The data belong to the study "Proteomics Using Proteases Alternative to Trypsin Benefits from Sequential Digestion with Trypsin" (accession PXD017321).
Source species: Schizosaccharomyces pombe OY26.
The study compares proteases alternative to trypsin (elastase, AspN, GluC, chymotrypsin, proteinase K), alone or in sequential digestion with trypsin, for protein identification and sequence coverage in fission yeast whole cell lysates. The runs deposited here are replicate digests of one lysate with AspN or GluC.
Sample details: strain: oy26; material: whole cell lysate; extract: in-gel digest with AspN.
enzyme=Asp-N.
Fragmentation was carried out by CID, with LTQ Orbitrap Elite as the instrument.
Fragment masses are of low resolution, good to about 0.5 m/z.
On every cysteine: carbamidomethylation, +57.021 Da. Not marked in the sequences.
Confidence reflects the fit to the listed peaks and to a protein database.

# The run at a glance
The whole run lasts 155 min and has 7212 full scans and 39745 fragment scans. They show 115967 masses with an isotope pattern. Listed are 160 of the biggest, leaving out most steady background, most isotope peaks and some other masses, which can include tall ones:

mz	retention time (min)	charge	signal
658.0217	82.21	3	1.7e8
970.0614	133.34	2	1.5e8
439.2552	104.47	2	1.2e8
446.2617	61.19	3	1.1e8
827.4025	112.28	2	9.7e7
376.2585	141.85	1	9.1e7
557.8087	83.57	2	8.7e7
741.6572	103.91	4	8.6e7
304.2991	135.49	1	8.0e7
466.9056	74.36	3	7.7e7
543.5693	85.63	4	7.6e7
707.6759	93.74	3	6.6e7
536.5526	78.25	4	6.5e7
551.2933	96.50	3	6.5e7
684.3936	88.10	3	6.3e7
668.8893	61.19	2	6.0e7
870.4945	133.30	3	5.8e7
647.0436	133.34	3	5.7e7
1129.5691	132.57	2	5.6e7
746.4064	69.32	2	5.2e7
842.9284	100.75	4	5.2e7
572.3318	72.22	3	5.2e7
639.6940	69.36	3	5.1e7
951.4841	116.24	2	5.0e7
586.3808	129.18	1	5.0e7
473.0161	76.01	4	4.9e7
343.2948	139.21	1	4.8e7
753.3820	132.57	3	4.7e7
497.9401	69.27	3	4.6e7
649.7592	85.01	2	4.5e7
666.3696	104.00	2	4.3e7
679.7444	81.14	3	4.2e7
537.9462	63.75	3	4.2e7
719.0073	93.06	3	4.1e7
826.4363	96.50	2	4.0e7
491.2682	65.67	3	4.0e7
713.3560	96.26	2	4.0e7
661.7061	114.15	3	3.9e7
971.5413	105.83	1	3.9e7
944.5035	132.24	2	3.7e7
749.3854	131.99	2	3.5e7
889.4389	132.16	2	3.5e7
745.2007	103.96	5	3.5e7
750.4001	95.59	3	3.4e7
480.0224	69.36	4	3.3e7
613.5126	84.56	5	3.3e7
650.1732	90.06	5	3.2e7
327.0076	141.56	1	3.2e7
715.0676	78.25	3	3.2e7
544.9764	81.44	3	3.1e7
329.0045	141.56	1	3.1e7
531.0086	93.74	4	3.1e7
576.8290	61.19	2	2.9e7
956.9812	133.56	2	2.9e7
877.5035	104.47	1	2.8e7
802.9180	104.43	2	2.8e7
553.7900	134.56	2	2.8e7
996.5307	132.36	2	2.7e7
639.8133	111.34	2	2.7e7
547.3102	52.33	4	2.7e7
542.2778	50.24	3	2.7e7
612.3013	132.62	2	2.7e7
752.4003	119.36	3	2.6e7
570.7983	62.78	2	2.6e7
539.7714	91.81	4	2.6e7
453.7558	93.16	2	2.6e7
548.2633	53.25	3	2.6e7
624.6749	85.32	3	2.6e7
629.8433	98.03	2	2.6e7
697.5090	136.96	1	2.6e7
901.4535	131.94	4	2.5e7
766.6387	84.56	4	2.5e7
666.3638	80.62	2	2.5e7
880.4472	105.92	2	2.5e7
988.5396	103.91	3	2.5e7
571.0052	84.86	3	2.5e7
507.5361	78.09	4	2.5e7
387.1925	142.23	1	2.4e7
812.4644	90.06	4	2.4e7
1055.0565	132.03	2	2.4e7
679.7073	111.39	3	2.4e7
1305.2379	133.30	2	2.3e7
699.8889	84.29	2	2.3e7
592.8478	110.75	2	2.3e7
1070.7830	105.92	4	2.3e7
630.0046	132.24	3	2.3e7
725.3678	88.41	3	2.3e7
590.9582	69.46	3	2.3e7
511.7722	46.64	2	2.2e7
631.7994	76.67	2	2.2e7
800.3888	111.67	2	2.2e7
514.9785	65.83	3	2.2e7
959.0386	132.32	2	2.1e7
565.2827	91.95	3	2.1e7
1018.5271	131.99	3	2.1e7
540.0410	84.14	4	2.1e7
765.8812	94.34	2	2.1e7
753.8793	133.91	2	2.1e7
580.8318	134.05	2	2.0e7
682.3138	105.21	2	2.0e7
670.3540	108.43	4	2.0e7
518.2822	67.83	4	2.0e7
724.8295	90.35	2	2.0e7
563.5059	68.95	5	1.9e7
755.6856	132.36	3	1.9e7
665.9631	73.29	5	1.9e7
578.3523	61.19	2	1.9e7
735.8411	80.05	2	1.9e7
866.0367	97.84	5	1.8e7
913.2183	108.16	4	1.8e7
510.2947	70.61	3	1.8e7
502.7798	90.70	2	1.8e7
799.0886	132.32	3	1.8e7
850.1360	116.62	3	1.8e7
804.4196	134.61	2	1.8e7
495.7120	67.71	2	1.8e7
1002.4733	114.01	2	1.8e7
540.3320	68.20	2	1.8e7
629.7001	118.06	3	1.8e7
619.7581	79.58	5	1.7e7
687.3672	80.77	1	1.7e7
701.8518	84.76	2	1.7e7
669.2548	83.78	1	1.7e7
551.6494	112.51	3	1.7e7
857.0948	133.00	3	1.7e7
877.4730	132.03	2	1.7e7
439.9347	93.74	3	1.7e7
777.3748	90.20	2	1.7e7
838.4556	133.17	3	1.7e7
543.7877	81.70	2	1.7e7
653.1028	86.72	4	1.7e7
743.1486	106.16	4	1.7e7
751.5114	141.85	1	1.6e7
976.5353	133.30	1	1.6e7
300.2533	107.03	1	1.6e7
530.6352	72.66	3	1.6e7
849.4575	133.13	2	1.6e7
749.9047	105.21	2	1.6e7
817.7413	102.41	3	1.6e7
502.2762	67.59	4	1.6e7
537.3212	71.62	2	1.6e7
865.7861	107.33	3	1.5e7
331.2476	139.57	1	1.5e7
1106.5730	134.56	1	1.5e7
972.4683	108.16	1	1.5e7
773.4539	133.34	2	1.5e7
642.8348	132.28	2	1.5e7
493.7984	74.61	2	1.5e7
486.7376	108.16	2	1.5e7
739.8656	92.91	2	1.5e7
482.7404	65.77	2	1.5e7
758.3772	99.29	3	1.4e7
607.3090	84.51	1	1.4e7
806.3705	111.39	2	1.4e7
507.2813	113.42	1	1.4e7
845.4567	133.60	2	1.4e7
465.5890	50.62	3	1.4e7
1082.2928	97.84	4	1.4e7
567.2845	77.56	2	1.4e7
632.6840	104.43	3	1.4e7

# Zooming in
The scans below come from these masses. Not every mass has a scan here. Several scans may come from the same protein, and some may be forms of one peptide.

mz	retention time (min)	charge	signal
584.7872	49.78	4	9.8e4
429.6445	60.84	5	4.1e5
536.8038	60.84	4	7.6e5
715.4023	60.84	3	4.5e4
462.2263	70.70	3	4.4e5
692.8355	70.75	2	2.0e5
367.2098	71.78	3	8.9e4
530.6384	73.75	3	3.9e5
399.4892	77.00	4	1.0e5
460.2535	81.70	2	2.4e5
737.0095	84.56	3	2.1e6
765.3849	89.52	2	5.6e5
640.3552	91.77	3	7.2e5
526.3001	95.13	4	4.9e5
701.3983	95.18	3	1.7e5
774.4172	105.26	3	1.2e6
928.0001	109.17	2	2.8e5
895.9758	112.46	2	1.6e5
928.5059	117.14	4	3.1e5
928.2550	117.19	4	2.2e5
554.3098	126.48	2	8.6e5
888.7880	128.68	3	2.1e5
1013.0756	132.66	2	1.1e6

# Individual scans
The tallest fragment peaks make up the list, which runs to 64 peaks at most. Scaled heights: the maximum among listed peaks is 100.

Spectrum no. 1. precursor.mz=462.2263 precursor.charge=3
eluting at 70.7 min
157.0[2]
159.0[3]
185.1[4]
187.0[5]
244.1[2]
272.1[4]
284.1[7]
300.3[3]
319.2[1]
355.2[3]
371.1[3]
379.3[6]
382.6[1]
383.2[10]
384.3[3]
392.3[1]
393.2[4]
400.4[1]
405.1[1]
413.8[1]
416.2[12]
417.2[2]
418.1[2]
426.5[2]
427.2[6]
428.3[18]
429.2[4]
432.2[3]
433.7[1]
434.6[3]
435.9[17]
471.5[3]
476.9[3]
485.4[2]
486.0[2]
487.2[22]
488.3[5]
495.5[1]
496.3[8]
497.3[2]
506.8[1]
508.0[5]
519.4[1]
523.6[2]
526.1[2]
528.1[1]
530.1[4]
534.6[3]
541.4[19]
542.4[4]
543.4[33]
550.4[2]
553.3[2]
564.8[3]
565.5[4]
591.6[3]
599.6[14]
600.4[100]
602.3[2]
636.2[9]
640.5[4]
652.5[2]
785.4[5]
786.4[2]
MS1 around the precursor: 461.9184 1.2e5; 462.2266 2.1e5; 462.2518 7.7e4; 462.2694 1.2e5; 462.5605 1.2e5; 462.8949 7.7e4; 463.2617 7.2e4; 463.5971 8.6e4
Assignment: DALAHNYLAPYH (confidence 99%)
Source protein: Mitogen-activated protein kinase sty1 (sty1, Q09892)
Assigned peaks: y5 = 600.4 | y9^2+ = 543.4 | y4 = 487.2 | y10^2+ = 599.6 | y3 = 416.2 | b7 = 785.4 | y8^2+ = 508.0 | y4 iso1 = 488.3 | b2 = 187.0 | b7^2+ = 393.2 | a3 = 272.1 | a2 = 159.0 | b3 = 300.3 | y3 iso1 = 417.2 | b9^2+ = 485.4 | b7 iso1 = 786.4

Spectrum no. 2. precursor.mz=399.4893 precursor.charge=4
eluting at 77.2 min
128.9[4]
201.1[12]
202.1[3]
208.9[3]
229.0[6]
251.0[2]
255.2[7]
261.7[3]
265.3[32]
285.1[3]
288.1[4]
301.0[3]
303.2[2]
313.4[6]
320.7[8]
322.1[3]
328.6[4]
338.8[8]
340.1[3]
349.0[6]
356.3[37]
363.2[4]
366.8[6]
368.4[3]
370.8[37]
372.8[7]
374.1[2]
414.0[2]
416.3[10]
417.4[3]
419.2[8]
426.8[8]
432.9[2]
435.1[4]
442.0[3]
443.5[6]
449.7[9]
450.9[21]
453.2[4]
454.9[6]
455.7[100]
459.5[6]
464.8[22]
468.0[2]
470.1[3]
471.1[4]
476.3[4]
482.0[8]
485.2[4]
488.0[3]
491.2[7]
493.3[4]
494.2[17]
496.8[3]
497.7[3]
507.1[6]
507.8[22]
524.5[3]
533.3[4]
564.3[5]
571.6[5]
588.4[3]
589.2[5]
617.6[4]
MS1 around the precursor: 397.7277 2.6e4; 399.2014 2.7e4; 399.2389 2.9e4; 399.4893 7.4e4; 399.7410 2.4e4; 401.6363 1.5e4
Assignment: none found

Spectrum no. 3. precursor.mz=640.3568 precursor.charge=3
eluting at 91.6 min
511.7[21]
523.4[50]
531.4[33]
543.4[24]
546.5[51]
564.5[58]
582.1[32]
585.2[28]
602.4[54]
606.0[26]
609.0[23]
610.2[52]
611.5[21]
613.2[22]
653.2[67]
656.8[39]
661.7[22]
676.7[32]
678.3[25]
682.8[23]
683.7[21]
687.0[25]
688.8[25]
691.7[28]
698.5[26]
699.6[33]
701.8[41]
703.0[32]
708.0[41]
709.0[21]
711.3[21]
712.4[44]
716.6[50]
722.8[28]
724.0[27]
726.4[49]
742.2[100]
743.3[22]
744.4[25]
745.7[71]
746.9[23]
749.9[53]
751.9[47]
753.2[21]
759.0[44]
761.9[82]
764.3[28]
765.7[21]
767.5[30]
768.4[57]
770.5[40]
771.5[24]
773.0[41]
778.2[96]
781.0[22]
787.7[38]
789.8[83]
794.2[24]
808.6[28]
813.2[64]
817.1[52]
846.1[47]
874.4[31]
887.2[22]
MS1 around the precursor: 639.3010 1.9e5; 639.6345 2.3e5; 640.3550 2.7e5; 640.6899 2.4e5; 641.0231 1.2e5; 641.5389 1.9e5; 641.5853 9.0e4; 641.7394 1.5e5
Assignment: DLGTKMIDSLTKEKVLAG (confidence 99%)
Source protein: RuvB-like helicase 2 (rvb2, O94692)
Assigned peaks: y10^2+ = 523.4 | y16^2+ = 846.1 | y13^2+ = 703.0 | b8 = 874.4 | y7 = 744.4 | b16^2+ = 887.2 | b14^2+ = 781.0

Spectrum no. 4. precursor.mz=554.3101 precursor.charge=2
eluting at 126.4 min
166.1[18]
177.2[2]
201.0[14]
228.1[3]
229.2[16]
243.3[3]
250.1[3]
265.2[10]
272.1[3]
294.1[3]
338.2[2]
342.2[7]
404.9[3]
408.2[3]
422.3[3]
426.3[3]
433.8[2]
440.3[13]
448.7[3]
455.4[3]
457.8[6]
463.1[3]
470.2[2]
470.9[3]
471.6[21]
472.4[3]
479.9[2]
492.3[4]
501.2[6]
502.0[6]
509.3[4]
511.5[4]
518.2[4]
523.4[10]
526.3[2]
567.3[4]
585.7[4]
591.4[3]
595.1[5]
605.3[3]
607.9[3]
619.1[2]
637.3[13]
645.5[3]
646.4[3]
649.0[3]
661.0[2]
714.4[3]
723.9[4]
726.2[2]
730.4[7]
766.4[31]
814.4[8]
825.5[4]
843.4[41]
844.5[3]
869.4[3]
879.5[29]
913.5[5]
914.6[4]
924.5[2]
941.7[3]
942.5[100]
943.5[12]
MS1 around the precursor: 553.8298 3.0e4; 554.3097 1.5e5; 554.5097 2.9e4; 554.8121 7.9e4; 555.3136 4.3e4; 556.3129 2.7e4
Assignment: DLLEKMLVF (confidence 99%)
Source protein: Mitogen-activated protein kinase sty1 (sty1, Q09892)
Assigned peaks: b8 = 942.5 | b7 = 843.4 | y6 = 766.4 | y7 = 879.5 | y1 = 166.1 | b2 = 229.2 | a2 = 201.0 | y5 = 637.3 | y7^2+ = 440.3 | b8 iso1 = 943.5 | y2 = 265.2 | b3 = 342.2 | b6 = 730.4 | y4 = 509.3 | b7-18 = 825.5 | b7 iso1 = 844.5 | b8-18 = 924.5

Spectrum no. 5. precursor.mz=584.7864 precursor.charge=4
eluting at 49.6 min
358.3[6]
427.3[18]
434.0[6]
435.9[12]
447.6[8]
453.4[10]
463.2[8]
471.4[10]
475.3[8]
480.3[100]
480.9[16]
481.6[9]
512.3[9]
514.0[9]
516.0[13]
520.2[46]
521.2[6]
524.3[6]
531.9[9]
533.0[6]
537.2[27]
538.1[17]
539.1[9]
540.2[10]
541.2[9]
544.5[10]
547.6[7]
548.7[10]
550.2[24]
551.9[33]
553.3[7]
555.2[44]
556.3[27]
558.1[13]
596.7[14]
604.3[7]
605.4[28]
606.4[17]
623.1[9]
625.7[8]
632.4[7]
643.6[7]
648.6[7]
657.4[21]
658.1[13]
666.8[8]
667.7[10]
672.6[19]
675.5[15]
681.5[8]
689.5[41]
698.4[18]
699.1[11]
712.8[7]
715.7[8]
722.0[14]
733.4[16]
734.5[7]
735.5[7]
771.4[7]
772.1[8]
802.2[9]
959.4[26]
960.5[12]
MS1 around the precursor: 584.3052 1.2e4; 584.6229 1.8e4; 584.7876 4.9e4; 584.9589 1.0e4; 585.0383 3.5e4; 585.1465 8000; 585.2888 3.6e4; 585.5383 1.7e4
Assignment: DQNTKHAVEWPAPEEETRKA (confidence 99%)
Source protein: Probable metalloprotease arx1 (arx1, O60180)
Assigned peaks: y8^2+ = 480.3 | b12^2+ = 689.5 | b10^2+ = 605.4 | y8 = 959.4 | y11^2+ = 657.4 | y6 = 733.4 | y12^2+ = 722.0 | y9^2+ = 516.0 | y8 iso1 = 960.5 | b9^2+ = 512.3 | y4 = 475.3 | y6 iso1 = 734.5 | y12-18^2+ = 712.8 | y5 = 604.3 | y13^2+ = 771.4 | b3 = 358.3

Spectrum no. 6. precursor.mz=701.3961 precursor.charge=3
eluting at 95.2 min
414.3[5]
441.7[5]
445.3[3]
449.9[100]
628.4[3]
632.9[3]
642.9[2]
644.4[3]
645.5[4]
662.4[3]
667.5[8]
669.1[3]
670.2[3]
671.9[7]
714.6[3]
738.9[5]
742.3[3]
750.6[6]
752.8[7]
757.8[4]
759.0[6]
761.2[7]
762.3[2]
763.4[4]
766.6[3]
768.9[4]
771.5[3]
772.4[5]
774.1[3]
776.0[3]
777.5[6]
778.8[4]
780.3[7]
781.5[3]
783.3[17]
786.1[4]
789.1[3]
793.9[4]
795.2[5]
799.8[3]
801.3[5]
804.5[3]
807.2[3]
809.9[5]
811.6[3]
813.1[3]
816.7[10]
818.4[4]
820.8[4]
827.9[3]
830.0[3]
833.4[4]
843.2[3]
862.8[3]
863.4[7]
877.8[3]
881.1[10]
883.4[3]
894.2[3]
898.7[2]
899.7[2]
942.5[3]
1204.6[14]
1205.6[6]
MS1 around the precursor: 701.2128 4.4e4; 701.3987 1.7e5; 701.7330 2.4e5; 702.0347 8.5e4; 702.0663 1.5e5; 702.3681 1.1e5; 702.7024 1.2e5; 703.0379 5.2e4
Assignment: DLLEKMLVFDPRKRISAA (confidence 99%)
Source protein: Mitogen-activated protein kinase sty1 (sty1, Q09892)
Assigned peaks: y8^2+ = 449.9 | y7-18 = 783.3 | b10 = 1204.6 | y14^2+ = 816.7 | y15^2+ = 881.1 | b10 iso1 = 1205.6 | y6 = 645.5 | b8 = 942.5

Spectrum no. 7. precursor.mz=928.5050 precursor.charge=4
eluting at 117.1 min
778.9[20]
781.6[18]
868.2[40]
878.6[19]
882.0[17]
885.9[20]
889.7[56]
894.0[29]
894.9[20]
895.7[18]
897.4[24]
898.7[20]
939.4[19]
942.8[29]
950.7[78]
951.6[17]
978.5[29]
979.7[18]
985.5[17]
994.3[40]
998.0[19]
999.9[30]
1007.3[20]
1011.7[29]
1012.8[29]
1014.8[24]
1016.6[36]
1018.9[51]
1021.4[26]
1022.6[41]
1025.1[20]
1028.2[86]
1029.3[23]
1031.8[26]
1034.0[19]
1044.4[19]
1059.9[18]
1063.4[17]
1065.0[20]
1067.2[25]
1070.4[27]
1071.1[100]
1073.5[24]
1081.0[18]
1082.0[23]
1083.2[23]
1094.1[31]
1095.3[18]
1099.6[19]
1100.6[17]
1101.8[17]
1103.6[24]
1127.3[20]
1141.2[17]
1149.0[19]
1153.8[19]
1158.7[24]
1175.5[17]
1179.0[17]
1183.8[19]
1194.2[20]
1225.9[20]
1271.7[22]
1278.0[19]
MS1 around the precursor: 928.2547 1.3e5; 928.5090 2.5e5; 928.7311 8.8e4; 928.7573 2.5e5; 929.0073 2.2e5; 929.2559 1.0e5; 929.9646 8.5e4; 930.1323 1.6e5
Assignment: DRHILVPMPVLISSPSNVIAREELTVITQPNPSS via the M+1 peak (confidence 75%); else something unlisted (confidence 25%)
Source protein: Probable metalloprotease arx1 (arx1, O60180), if the peptide is right
Assigned peaks: b20^2+ or b29^3+ = 1071.1 | y19^2+ = 1028.2 | b27^3+ = 994.3 | b10 = 1158.7 | b11 = 1271.7

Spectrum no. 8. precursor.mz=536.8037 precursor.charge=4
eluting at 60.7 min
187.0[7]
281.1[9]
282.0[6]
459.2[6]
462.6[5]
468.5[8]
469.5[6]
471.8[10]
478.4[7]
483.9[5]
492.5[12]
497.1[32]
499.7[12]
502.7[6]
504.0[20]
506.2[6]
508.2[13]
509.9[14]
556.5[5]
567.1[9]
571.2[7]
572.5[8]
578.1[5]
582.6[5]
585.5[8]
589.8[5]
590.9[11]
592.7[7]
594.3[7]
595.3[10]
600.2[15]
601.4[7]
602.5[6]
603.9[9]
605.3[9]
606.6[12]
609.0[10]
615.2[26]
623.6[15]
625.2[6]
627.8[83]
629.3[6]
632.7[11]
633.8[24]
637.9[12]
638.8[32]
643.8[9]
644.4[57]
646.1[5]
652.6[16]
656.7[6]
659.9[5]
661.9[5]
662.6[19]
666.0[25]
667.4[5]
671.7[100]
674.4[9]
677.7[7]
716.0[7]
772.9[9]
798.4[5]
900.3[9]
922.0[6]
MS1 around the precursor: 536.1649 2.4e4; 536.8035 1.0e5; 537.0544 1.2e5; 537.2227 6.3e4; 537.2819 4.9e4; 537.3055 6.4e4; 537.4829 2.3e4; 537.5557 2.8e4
Assignment: DVSKLERIGAHSHIKGIGLN (confidence 99%)
Source protein: RuvB-like helicase 2 (rvb2, O94692)
Assigned peaks: b19^3+ = 671.7 | y18^3+ or a6 = 644.4 | b12-18^2+ or b12-17^2+ = 638.8 | b9^2+ = 499.7 | b14^2+ = 772.9 | b11^2+ = 603.9 | b13^2+ = 716.0

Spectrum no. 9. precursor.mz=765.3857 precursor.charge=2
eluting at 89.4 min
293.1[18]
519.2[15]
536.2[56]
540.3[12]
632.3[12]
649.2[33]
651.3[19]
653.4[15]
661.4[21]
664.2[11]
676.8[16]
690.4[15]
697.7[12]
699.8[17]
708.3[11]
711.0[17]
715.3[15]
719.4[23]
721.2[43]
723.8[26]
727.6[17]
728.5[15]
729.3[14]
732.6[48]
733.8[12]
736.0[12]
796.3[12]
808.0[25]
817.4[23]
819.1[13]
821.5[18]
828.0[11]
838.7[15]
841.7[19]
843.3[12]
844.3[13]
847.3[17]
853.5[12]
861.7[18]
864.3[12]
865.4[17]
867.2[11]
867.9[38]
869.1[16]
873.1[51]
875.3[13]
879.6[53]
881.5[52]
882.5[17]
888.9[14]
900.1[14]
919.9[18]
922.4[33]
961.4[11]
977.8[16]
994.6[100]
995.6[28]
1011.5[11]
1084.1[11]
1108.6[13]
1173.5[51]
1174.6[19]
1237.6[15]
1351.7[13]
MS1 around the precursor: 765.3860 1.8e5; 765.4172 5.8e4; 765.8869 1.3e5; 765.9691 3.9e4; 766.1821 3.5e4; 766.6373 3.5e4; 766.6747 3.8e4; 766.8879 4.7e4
Assignment: DLKPSNILINENC (confidence 99%)
Source protein: Mitogen-activated protein kinase sty1 (sty1, Q09892)
Assigned peaks: b9 = 994.6 | y4 = 536.2 | b8 = 881.5 | y10 = 1173.5 | y5 = 649.2 | b9 iso1 = 995.6 | y11^2+ = 651.3 | y10 iso1 = 1174.6 | y2 = 293.1 | b8 iso1 = 882.5 | b11 = 1237.6 | y4-17 = 519.2 | y7 = 875.3 | b10 = 1108.6 | b12 = 1351.7

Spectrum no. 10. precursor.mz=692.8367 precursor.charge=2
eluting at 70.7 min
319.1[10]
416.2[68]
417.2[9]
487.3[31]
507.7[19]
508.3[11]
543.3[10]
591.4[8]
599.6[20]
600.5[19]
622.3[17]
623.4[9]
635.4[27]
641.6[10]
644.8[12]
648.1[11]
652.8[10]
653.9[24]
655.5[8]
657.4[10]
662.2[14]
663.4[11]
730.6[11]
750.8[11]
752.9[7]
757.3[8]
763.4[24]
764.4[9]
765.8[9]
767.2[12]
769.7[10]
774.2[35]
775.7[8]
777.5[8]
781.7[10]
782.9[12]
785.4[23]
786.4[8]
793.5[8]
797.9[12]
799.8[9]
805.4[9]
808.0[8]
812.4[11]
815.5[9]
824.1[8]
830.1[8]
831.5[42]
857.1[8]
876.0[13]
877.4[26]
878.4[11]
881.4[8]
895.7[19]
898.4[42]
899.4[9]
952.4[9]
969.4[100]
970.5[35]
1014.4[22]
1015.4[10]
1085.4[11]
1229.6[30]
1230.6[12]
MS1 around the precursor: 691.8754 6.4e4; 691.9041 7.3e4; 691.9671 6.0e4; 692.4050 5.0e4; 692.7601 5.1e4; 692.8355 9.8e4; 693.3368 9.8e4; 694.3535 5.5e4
The same neutral mass as scan 1, in a different charge state and at about the same time. Shared peaks include that scan's b7, y3, y4, y8^2+ and y9^2+.
Assignment: DALAHNYLAPYH (confidence 99%)
Source protein: Mitogen-activated protein kinase sty1 (sty1, Q09892)
Assigned peaks: b9 = 969.4 | y3 = 416.2 | b8 = 898.4 | b9 iso1 = 970.5 | y4 = 487.3 | b11 = 1229.6 | y11^2+ = 635.4 | y7 = 877.4 | y6 = 763.4 | b7 = 785.4 | y8 = 1014.4 | y8^2+ = 507.7 | b6 = 622.3 | b11 iso1 = 1230.6 | y7 iso1 = 878.4 | b5 = 508.3 | y9 = 1085.4 | y8 iso1 = 1015.4 | y2 = 319.1 | y9^2+ = 543.3 | b9-17 = 952.4 | b6 iso1 = 623.4 | b8 iso1 = 899.4 | y6 iso1 = 764.4 | y3 iso1 = 417.2 | b8-17 = 881.4 | b7 iso1 = 786.4 | a7 = 757.3

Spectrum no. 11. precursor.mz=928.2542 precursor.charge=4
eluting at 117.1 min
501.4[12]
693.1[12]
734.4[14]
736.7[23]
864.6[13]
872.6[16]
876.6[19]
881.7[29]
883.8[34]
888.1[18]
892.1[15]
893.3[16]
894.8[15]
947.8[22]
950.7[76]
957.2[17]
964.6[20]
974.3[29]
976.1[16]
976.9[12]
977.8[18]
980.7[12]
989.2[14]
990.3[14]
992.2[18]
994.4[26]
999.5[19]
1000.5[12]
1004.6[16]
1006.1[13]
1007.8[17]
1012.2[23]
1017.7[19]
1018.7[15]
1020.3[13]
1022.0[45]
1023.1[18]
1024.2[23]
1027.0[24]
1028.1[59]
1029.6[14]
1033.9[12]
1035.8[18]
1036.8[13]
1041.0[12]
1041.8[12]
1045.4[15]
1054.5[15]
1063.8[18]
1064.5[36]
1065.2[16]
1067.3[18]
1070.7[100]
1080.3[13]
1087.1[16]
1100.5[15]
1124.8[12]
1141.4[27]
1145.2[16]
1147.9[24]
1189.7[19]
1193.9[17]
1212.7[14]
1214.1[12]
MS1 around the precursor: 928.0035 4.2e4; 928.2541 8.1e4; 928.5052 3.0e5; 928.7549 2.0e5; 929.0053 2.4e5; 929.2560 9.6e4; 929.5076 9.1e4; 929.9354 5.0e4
Assignment: DRHILVPMPVLISSPSNVIAREELTVITQPNPSS (confidence 85%); else something unlisted (confidence 15%)
Source protein: Probable metalloprotease arx1 (arx1, O60180)
Assigned peaks: b20^2+ = 1070.7 | y19^2+ = 1028.1 | b13^2+ = 736.7 | b6 = 734.4 | b12^2+ = 693.1 | y5 = 501.4

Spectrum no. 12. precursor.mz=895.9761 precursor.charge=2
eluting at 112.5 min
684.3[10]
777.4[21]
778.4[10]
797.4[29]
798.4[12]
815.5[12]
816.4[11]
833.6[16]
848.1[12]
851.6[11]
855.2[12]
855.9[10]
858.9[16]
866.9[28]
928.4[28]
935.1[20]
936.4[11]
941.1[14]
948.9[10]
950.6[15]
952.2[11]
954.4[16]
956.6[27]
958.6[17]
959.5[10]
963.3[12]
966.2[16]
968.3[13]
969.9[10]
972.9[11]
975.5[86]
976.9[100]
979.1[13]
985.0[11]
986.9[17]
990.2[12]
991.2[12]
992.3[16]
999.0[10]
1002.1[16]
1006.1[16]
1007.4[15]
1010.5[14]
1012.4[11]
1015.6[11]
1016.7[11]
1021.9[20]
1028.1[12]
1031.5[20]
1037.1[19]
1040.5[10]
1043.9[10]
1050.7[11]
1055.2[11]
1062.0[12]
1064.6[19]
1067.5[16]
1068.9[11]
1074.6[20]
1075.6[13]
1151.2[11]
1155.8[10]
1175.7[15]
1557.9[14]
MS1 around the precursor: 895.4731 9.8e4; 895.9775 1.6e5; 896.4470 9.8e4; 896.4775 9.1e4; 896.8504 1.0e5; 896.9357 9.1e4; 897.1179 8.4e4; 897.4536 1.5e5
Assignment: DLLCLTVPTPPSYVKS via the M+1 peak (confidence 90%)
Source protein: Probable metalloprotease arx1 (arx1, O60180)
Assigned peaks: y9 = 975.5 | b7-18 = 797.4 | y7 = 777.4 | y10 = 1074.6 | y11 = 1175.7 | y10 iso1 = 1075.6 | b7-18 iso1 = 798.4 | b7 = 815.5 | y7 iso1 = 778.4

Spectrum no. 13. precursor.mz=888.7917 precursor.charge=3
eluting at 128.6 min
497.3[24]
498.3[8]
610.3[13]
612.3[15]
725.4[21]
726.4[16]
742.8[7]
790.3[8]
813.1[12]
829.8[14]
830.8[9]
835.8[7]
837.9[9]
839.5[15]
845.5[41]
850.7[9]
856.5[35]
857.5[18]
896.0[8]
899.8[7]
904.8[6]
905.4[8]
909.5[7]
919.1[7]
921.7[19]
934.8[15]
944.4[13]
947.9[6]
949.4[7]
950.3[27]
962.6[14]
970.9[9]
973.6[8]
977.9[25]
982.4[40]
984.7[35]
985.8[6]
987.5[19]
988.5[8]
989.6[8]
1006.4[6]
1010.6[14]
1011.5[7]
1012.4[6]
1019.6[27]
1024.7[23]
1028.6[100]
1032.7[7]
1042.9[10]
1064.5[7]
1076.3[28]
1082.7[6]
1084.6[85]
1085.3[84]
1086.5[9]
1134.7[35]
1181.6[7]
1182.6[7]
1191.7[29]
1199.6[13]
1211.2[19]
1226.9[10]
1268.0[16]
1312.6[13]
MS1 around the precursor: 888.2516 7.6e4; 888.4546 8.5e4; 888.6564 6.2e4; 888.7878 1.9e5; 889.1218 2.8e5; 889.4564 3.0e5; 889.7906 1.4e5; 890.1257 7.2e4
Assignment: DPANVLSTELNTWHVMPKEAWLI (confidence 90%)
Source protein: Probable metalloprotease arx1 (arx1, O60180)
Assigned peaks: y18^2+ = 1084.6 | b22^3+ = 845.5 | y7 = 856.5 | y16^2+ = 984.7 | b5 = 497.3 | y8 = 987.5 | y7 iso1 = 857.5 | y10^2+ = 612.3 | b15^2+ or y7-17 = 839.5 | b17-18^2+ = 944.4 | b6 = 610.3 | y13^2+ = 813.1 | y21^2+ = 1226.9 | y22^3+ = 850.7 | b16-18^2+ = 896.0 | y8 iso1 = 988.5 | b5 iso1 = 498.3 | b9-18 = 909.5 | b16^2+ = 904.8

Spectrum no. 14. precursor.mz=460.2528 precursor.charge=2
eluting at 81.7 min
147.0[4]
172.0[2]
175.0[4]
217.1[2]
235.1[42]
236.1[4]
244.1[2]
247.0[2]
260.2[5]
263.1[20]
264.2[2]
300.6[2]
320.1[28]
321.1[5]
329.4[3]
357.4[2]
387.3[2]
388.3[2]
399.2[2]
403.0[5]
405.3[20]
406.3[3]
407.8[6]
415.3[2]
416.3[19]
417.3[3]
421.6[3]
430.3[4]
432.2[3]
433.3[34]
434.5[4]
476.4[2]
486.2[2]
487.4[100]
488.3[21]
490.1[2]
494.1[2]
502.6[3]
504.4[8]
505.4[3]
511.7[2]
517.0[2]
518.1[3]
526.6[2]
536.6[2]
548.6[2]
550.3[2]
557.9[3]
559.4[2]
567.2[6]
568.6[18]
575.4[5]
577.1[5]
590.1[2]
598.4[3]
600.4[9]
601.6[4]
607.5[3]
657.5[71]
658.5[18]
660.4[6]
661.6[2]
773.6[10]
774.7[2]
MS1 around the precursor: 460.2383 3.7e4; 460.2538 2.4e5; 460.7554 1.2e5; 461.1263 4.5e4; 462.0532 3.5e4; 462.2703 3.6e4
Assignment: DFGLARIQ (confidence 99%)
Source protein: Mitogen-activated protein kinase sty1 (sty1, Q09892)
Assigned peaks: y4 = 487.4 | y6 = 657.5 | a2 = 235.1 | b4 = 433.3 | b3 = 320.1 | y4 iso1 = 488.3 | a4 = 405.3 | b2 = 263.1 | y3 = 416.3 | y6 iso1 = 658.5 | b7 = 773.6 | y5 = 600.4 | b5 = 504.4 | b6 = 660.4 | y2 = 260.2 | y1 = 147.0 | b5 iso1 = 505.4 | y3 iso1 = 417.3 | b7 iso1 = 774.7 | b4-18 = 415.3 | b5-18 = 486.2 | b6 iso1 = 661.6

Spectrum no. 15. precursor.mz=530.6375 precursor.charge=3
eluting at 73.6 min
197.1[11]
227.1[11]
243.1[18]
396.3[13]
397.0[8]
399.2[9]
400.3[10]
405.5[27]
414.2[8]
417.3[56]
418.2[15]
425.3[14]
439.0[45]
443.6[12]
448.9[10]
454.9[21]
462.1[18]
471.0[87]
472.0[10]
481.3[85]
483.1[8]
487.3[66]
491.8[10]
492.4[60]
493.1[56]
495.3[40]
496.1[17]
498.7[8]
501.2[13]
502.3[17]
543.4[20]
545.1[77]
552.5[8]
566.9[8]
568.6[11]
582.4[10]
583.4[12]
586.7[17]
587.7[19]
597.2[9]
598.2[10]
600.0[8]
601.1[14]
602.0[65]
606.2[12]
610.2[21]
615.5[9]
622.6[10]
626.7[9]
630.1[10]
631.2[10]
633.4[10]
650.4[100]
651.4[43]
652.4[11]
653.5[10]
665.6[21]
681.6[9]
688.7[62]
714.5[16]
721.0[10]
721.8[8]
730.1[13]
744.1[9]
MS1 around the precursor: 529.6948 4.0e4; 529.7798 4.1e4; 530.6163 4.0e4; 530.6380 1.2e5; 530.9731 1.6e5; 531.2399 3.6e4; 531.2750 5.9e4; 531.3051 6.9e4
Assignment: DAIRGHPELVLKEI (confidence 90%)
Source protein: Probable catechol O-methyltransferase 1 (SPBC119.03, O42898)
Assigned peaks: b6 = 650.4 | y8^2+ = 471.0 | b10^2+ = 545.1 | b13^3+ = 487.3 | y13^3+ = 492.4 | b8^2+ = 439.0 | b6 iso1 = 651.4 | b9^2+ = 495.3 | b12^2+ = 665.6 | y4 = 502.3 | y6 = 714.5 | b13^2+ = 730.1 | y7-17^2+ = 414.2

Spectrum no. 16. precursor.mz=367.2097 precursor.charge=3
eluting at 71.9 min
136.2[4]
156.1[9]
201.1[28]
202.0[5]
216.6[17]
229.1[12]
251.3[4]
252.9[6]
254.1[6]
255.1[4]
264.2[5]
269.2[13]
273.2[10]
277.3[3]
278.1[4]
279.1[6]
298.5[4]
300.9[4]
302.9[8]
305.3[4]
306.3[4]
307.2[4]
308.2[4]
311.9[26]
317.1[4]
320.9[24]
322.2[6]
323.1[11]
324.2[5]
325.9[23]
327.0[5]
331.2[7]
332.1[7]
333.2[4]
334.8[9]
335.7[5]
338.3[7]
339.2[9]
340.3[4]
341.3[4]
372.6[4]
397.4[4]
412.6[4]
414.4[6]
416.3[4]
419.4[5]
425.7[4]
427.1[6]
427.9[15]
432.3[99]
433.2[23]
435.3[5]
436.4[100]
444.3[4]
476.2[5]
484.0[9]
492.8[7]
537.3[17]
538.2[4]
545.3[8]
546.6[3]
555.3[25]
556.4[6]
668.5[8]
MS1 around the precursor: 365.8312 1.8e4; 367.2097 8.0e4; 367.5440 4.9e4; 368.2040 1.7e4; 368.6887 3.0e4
Assignment: DLKPTLYIH (confidence 99%)
Source protein: Probable metalloprotease arx1 (arx1, O60180)
Assigned peaks: y7^2+ = 436.4 | y3 = 432.3 | a2 = 201.1 | b5 = 555.3 | y3 iso1 = 433.2 | b6-18^2+ = 325.9 | b5-18 = 537.3 | y2 = 269.2 | b2 = 229.1 | y4^2+ = 273.2 | b3-18 = 339.2 | b6^2+ = 334.8 | y1 = 156.1 | y8-18^2+ = 484.0 | y4 = 545.3 | b6 = 668.5 | b5 iso1 = 556.4 | Y immonium = 136.2 | b5-18 iso1 = 538.2 | b7^2+ = 416.3

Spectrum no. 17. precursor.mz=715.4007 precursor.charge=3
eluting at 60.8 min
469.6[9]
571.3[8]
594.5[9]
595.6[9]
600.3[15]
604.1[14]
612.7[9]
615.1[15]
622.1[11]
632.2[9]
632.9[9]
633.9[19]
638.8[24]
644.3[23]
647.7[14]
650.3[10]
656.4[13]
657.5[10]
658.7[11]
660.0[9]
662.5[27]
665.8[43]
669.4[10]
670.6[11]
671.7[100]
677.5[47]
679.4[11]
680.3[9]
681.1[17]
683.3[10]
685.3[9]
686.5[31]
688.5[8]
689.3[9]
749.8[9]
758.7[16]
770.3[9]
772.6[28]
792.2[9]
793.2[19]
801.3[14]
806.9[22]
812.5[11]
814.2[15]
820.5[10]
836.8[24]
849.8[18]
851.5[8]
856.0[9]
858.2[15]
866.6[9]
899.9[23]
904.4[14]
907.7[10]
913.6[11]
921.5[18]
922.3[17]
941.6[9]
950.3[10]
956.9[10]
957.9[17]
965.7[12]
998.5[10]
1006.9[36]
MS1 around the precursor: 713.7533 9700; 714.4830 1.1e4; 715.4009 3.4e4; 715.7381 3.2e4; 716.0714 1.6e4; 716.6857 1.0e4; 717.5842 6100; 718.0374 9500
Same neutral mass as scan 8, in a different charge state and at about the same time. The peaks in common include that scan's b11^2+, b14^2+ and b19^3+.
Assignment: DVSKLERIGAHSHIKGIGLN (confidence 99%)
Source protein: RuvB-like helicase 2 (rvb2, O94692)
Assigned peaks: b19^3+ = 671.7 | y19^3+ = 677.5 | b19^2+ = 1006.9 | b14^2+ = 772.6 | b17^2+ or y9-17 = 921.5 | y16^2+ = 858.2 | b11^2+ = 604.1 | y18^2+ = 965.7 | b18^2+ = 950.3 | b9 = 998.5 | b8 = 941.6 | y8 = 851.5

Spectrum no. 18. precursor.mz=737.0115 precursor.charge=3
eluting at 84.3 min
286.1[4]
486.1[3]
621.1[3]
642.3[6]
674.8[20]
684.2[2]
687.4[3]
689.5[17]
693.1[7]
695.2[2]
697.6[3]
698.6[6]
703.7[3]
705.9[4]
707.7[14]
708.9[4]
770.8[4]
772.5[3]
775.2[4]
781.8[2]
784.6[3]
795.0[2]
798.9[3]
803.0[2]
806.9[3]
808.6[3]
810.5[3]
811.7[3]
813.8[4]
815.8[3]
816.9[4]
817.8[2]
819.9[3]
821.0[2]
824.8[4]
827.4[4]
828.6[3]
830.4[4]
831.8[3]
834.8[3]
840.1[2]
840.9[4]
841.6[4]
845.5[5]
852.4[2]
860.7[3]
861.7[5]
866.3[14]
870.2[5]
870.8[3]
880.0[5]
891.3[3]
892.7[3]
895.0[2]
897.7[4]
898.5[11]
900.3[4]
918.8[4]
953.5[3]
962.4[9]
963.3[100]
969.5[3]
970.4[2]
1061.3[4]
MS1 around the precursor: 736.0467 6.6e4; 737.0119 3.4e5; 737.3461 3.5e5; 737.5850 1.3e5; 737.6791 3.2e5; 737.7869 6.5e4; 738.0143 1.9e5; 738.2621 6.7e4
Assignment: DALAHNYLAPYHDPTDEPVA (confidence 90%)
Source protein: Mitogen-activated protein kinase sty1 (sty1, Q09892)
Assigned peaks: y9-17 = 963.3 | b19^3+ = 707.7 | b8 = 898.5 | b17^2+ or y9-18 = 962.4 | y3 = 286.1 | b9 = 969.5 | b9 iso1 = 970.4

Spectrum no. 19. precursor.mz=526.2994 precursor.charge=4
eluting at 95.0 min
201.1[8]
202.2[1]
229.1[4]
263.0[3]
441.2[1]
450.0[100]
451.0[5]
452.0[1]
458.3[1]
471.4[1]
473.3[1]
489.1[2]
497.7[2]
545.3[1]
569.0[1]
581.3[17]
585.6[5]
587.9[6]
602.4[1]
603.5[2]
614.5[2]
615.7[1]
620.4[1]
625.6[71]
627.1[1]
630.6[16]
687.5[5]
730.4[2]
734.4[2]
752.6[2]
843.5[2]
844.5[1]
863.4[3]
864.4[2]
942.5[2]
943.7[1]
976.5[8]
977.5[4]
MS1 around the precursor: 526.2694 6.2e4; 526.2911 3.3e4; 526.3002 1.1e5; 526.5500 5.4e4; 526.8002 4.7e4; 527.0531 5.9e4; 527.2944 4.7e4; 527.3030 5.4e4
Compared with scan 4, this peptide measures about 994.56 Da heavier. Shared peaks include that scan's b2, b6, b7 and b8.
Assignment: DLLEKMLVFDPRKRISAA (confidence 99%)
Source protein: Mitogen-activated protein kinase sty1 (sty1, Q09892)
Assigned peaks: y8^2+ = 450.0 | y16^3+ = 625.6 | b5-18 or y10^2+ = 581.3 | y11^2+ = 630.6 | a2 = 201.1 | y15^3+ = 587.9 | b2 = 229.1 | b8 = 942.5 | b7 = 843.5 | y13^2+ = 752.6 | b6 = 730.4 | b8 iso1 = 943.7 | b7 iso1 = 844.5

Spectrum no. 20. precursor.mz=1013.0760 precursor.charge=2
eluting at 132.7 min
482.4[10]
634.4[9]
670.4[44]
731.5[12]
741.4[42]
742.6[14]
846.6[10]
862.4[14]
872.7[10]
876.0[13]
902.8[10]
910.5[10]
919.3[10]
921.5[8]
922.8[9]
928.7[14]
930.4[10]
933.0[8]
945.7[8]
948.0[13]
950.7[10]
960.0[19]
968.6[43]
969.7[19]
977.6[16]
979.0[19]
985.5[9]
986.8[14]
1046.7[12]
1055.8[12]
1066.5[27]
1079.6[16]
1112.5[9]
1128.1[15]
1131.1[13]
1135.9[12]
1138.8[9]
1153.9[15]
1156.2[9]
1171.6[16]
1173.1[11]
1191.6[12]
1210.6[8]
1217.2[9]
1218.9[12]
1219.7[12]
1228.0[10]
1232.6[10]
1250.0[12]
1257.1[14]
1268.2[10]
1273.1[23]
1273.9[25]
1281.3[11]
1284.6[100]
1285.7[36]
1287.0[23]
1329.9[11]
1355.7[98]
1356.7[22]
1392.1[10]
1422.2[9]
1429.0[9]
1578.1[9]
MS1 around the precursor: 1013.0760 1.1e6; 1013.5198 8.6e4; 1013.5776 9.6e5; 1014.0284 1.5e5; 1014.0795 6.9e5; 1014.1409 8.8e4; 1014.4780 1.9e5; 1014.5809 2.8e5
Assignment: DLRVIESLNMIAPGTLLVA (confidence 90%)
Source protein: Probable catechol O-methyltransferase 1 (SPBC119.03, O42898)
Assigned peaks: b11 = 1284.6 | b12 = 1355.7 | y7 = 670.4 | b18^2+ = 968.6 | y8 = 741.4 | b11 iso1 = 1285.7 | b12 iso1 = 1356.7 | b10 = 1171.6 | y8 iso1 = 742.6 | y10 = 985.5

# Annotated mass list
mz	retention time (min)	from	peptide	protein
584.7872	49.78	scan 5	DQNTKHAVEWPAPEEETRKA	arx1
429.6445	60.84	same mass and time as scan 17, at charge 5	DVSKLERIGAHSHIKGIGLN	rvb2
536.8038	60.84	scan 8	DVSKLERIGAHSHIKGIGLN	rvb2
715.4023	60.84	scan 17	DVSKLERIGAHSHIKGIGLN	rvb2
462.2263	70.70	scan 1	DALAHNYLAPYH	sty1
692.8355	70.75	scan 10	DALAHNYLAPYH	sty1
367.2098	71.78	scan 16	DLKPTLYIH	arx1
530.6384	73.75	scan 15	DAIRGHPELVLKEI	SPBC119.03
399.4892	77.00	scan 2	no label	-
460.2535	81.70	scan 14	DFGLARIQ	sty1
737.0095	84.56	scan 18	DALAHNYLAPYHDPTDEPVA	sty1
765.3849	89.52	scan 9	DLKPSNILINENC	sty1
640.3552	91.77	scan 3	DLGTKMIDSLTKEKVLAG	rvb2
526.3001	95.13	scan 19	DLLEKMLVFDPRKRISAA	sty1
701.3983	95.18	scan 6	DLLEKMLVFDPRKRISAA	sty1
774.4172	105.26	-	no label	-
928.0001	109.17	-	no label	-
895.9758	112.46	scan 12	DLLCLTVPTPPSYVKS via the M+1 peak	arx1
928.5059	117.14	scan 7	DRHILVPMPVLISSPSNVIAREELTVITQPNPSS via the M+1 peak (uncertain)	arx1, if the peptide is right
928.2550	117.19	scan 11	DRHILVPMPVLISSPSNVIAREELTVITQPNPSS	arx1
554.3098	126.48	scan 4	DLLEKMLVF	sty1
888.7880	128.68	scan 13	DPANVLSTELNTWHVMPKEAWLI	arx1
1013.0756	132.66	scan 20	DLRVIESLNMIAPGTLLVA	SPBC119.03

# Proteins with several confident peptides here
- Scans 1, 4, 6, 9, 10, 14, 18 and 19: 6 peptides of Mitogen-activated protein kinase sty1 (sty1, Q09892). These scans cover residues 141-153, 159-166 and 274-311 of its 349 residues.
- Scans 3, 8 and 17: 2 peptides of RuvB-like helicase 2 (rvb2, O94692). These scans cover residues 10-29 and 167-184 of its 465 residues.
- Scans 5, 11, 12, 13 and 16: 5 peptides of Probable metalloprotease arx1 (arx1, O60180). These scans cover residues 219-238, 245-267, 284-292 and 340-389 of its 417 residues. Scan 7 may belong here too.
- Scans 15 and 20: 2 peptides of Probable catechol O-methyltransferase 1 (SPBC119.03, O42898). These scans cover residues 28-41 and 171-189 of its 266 residues.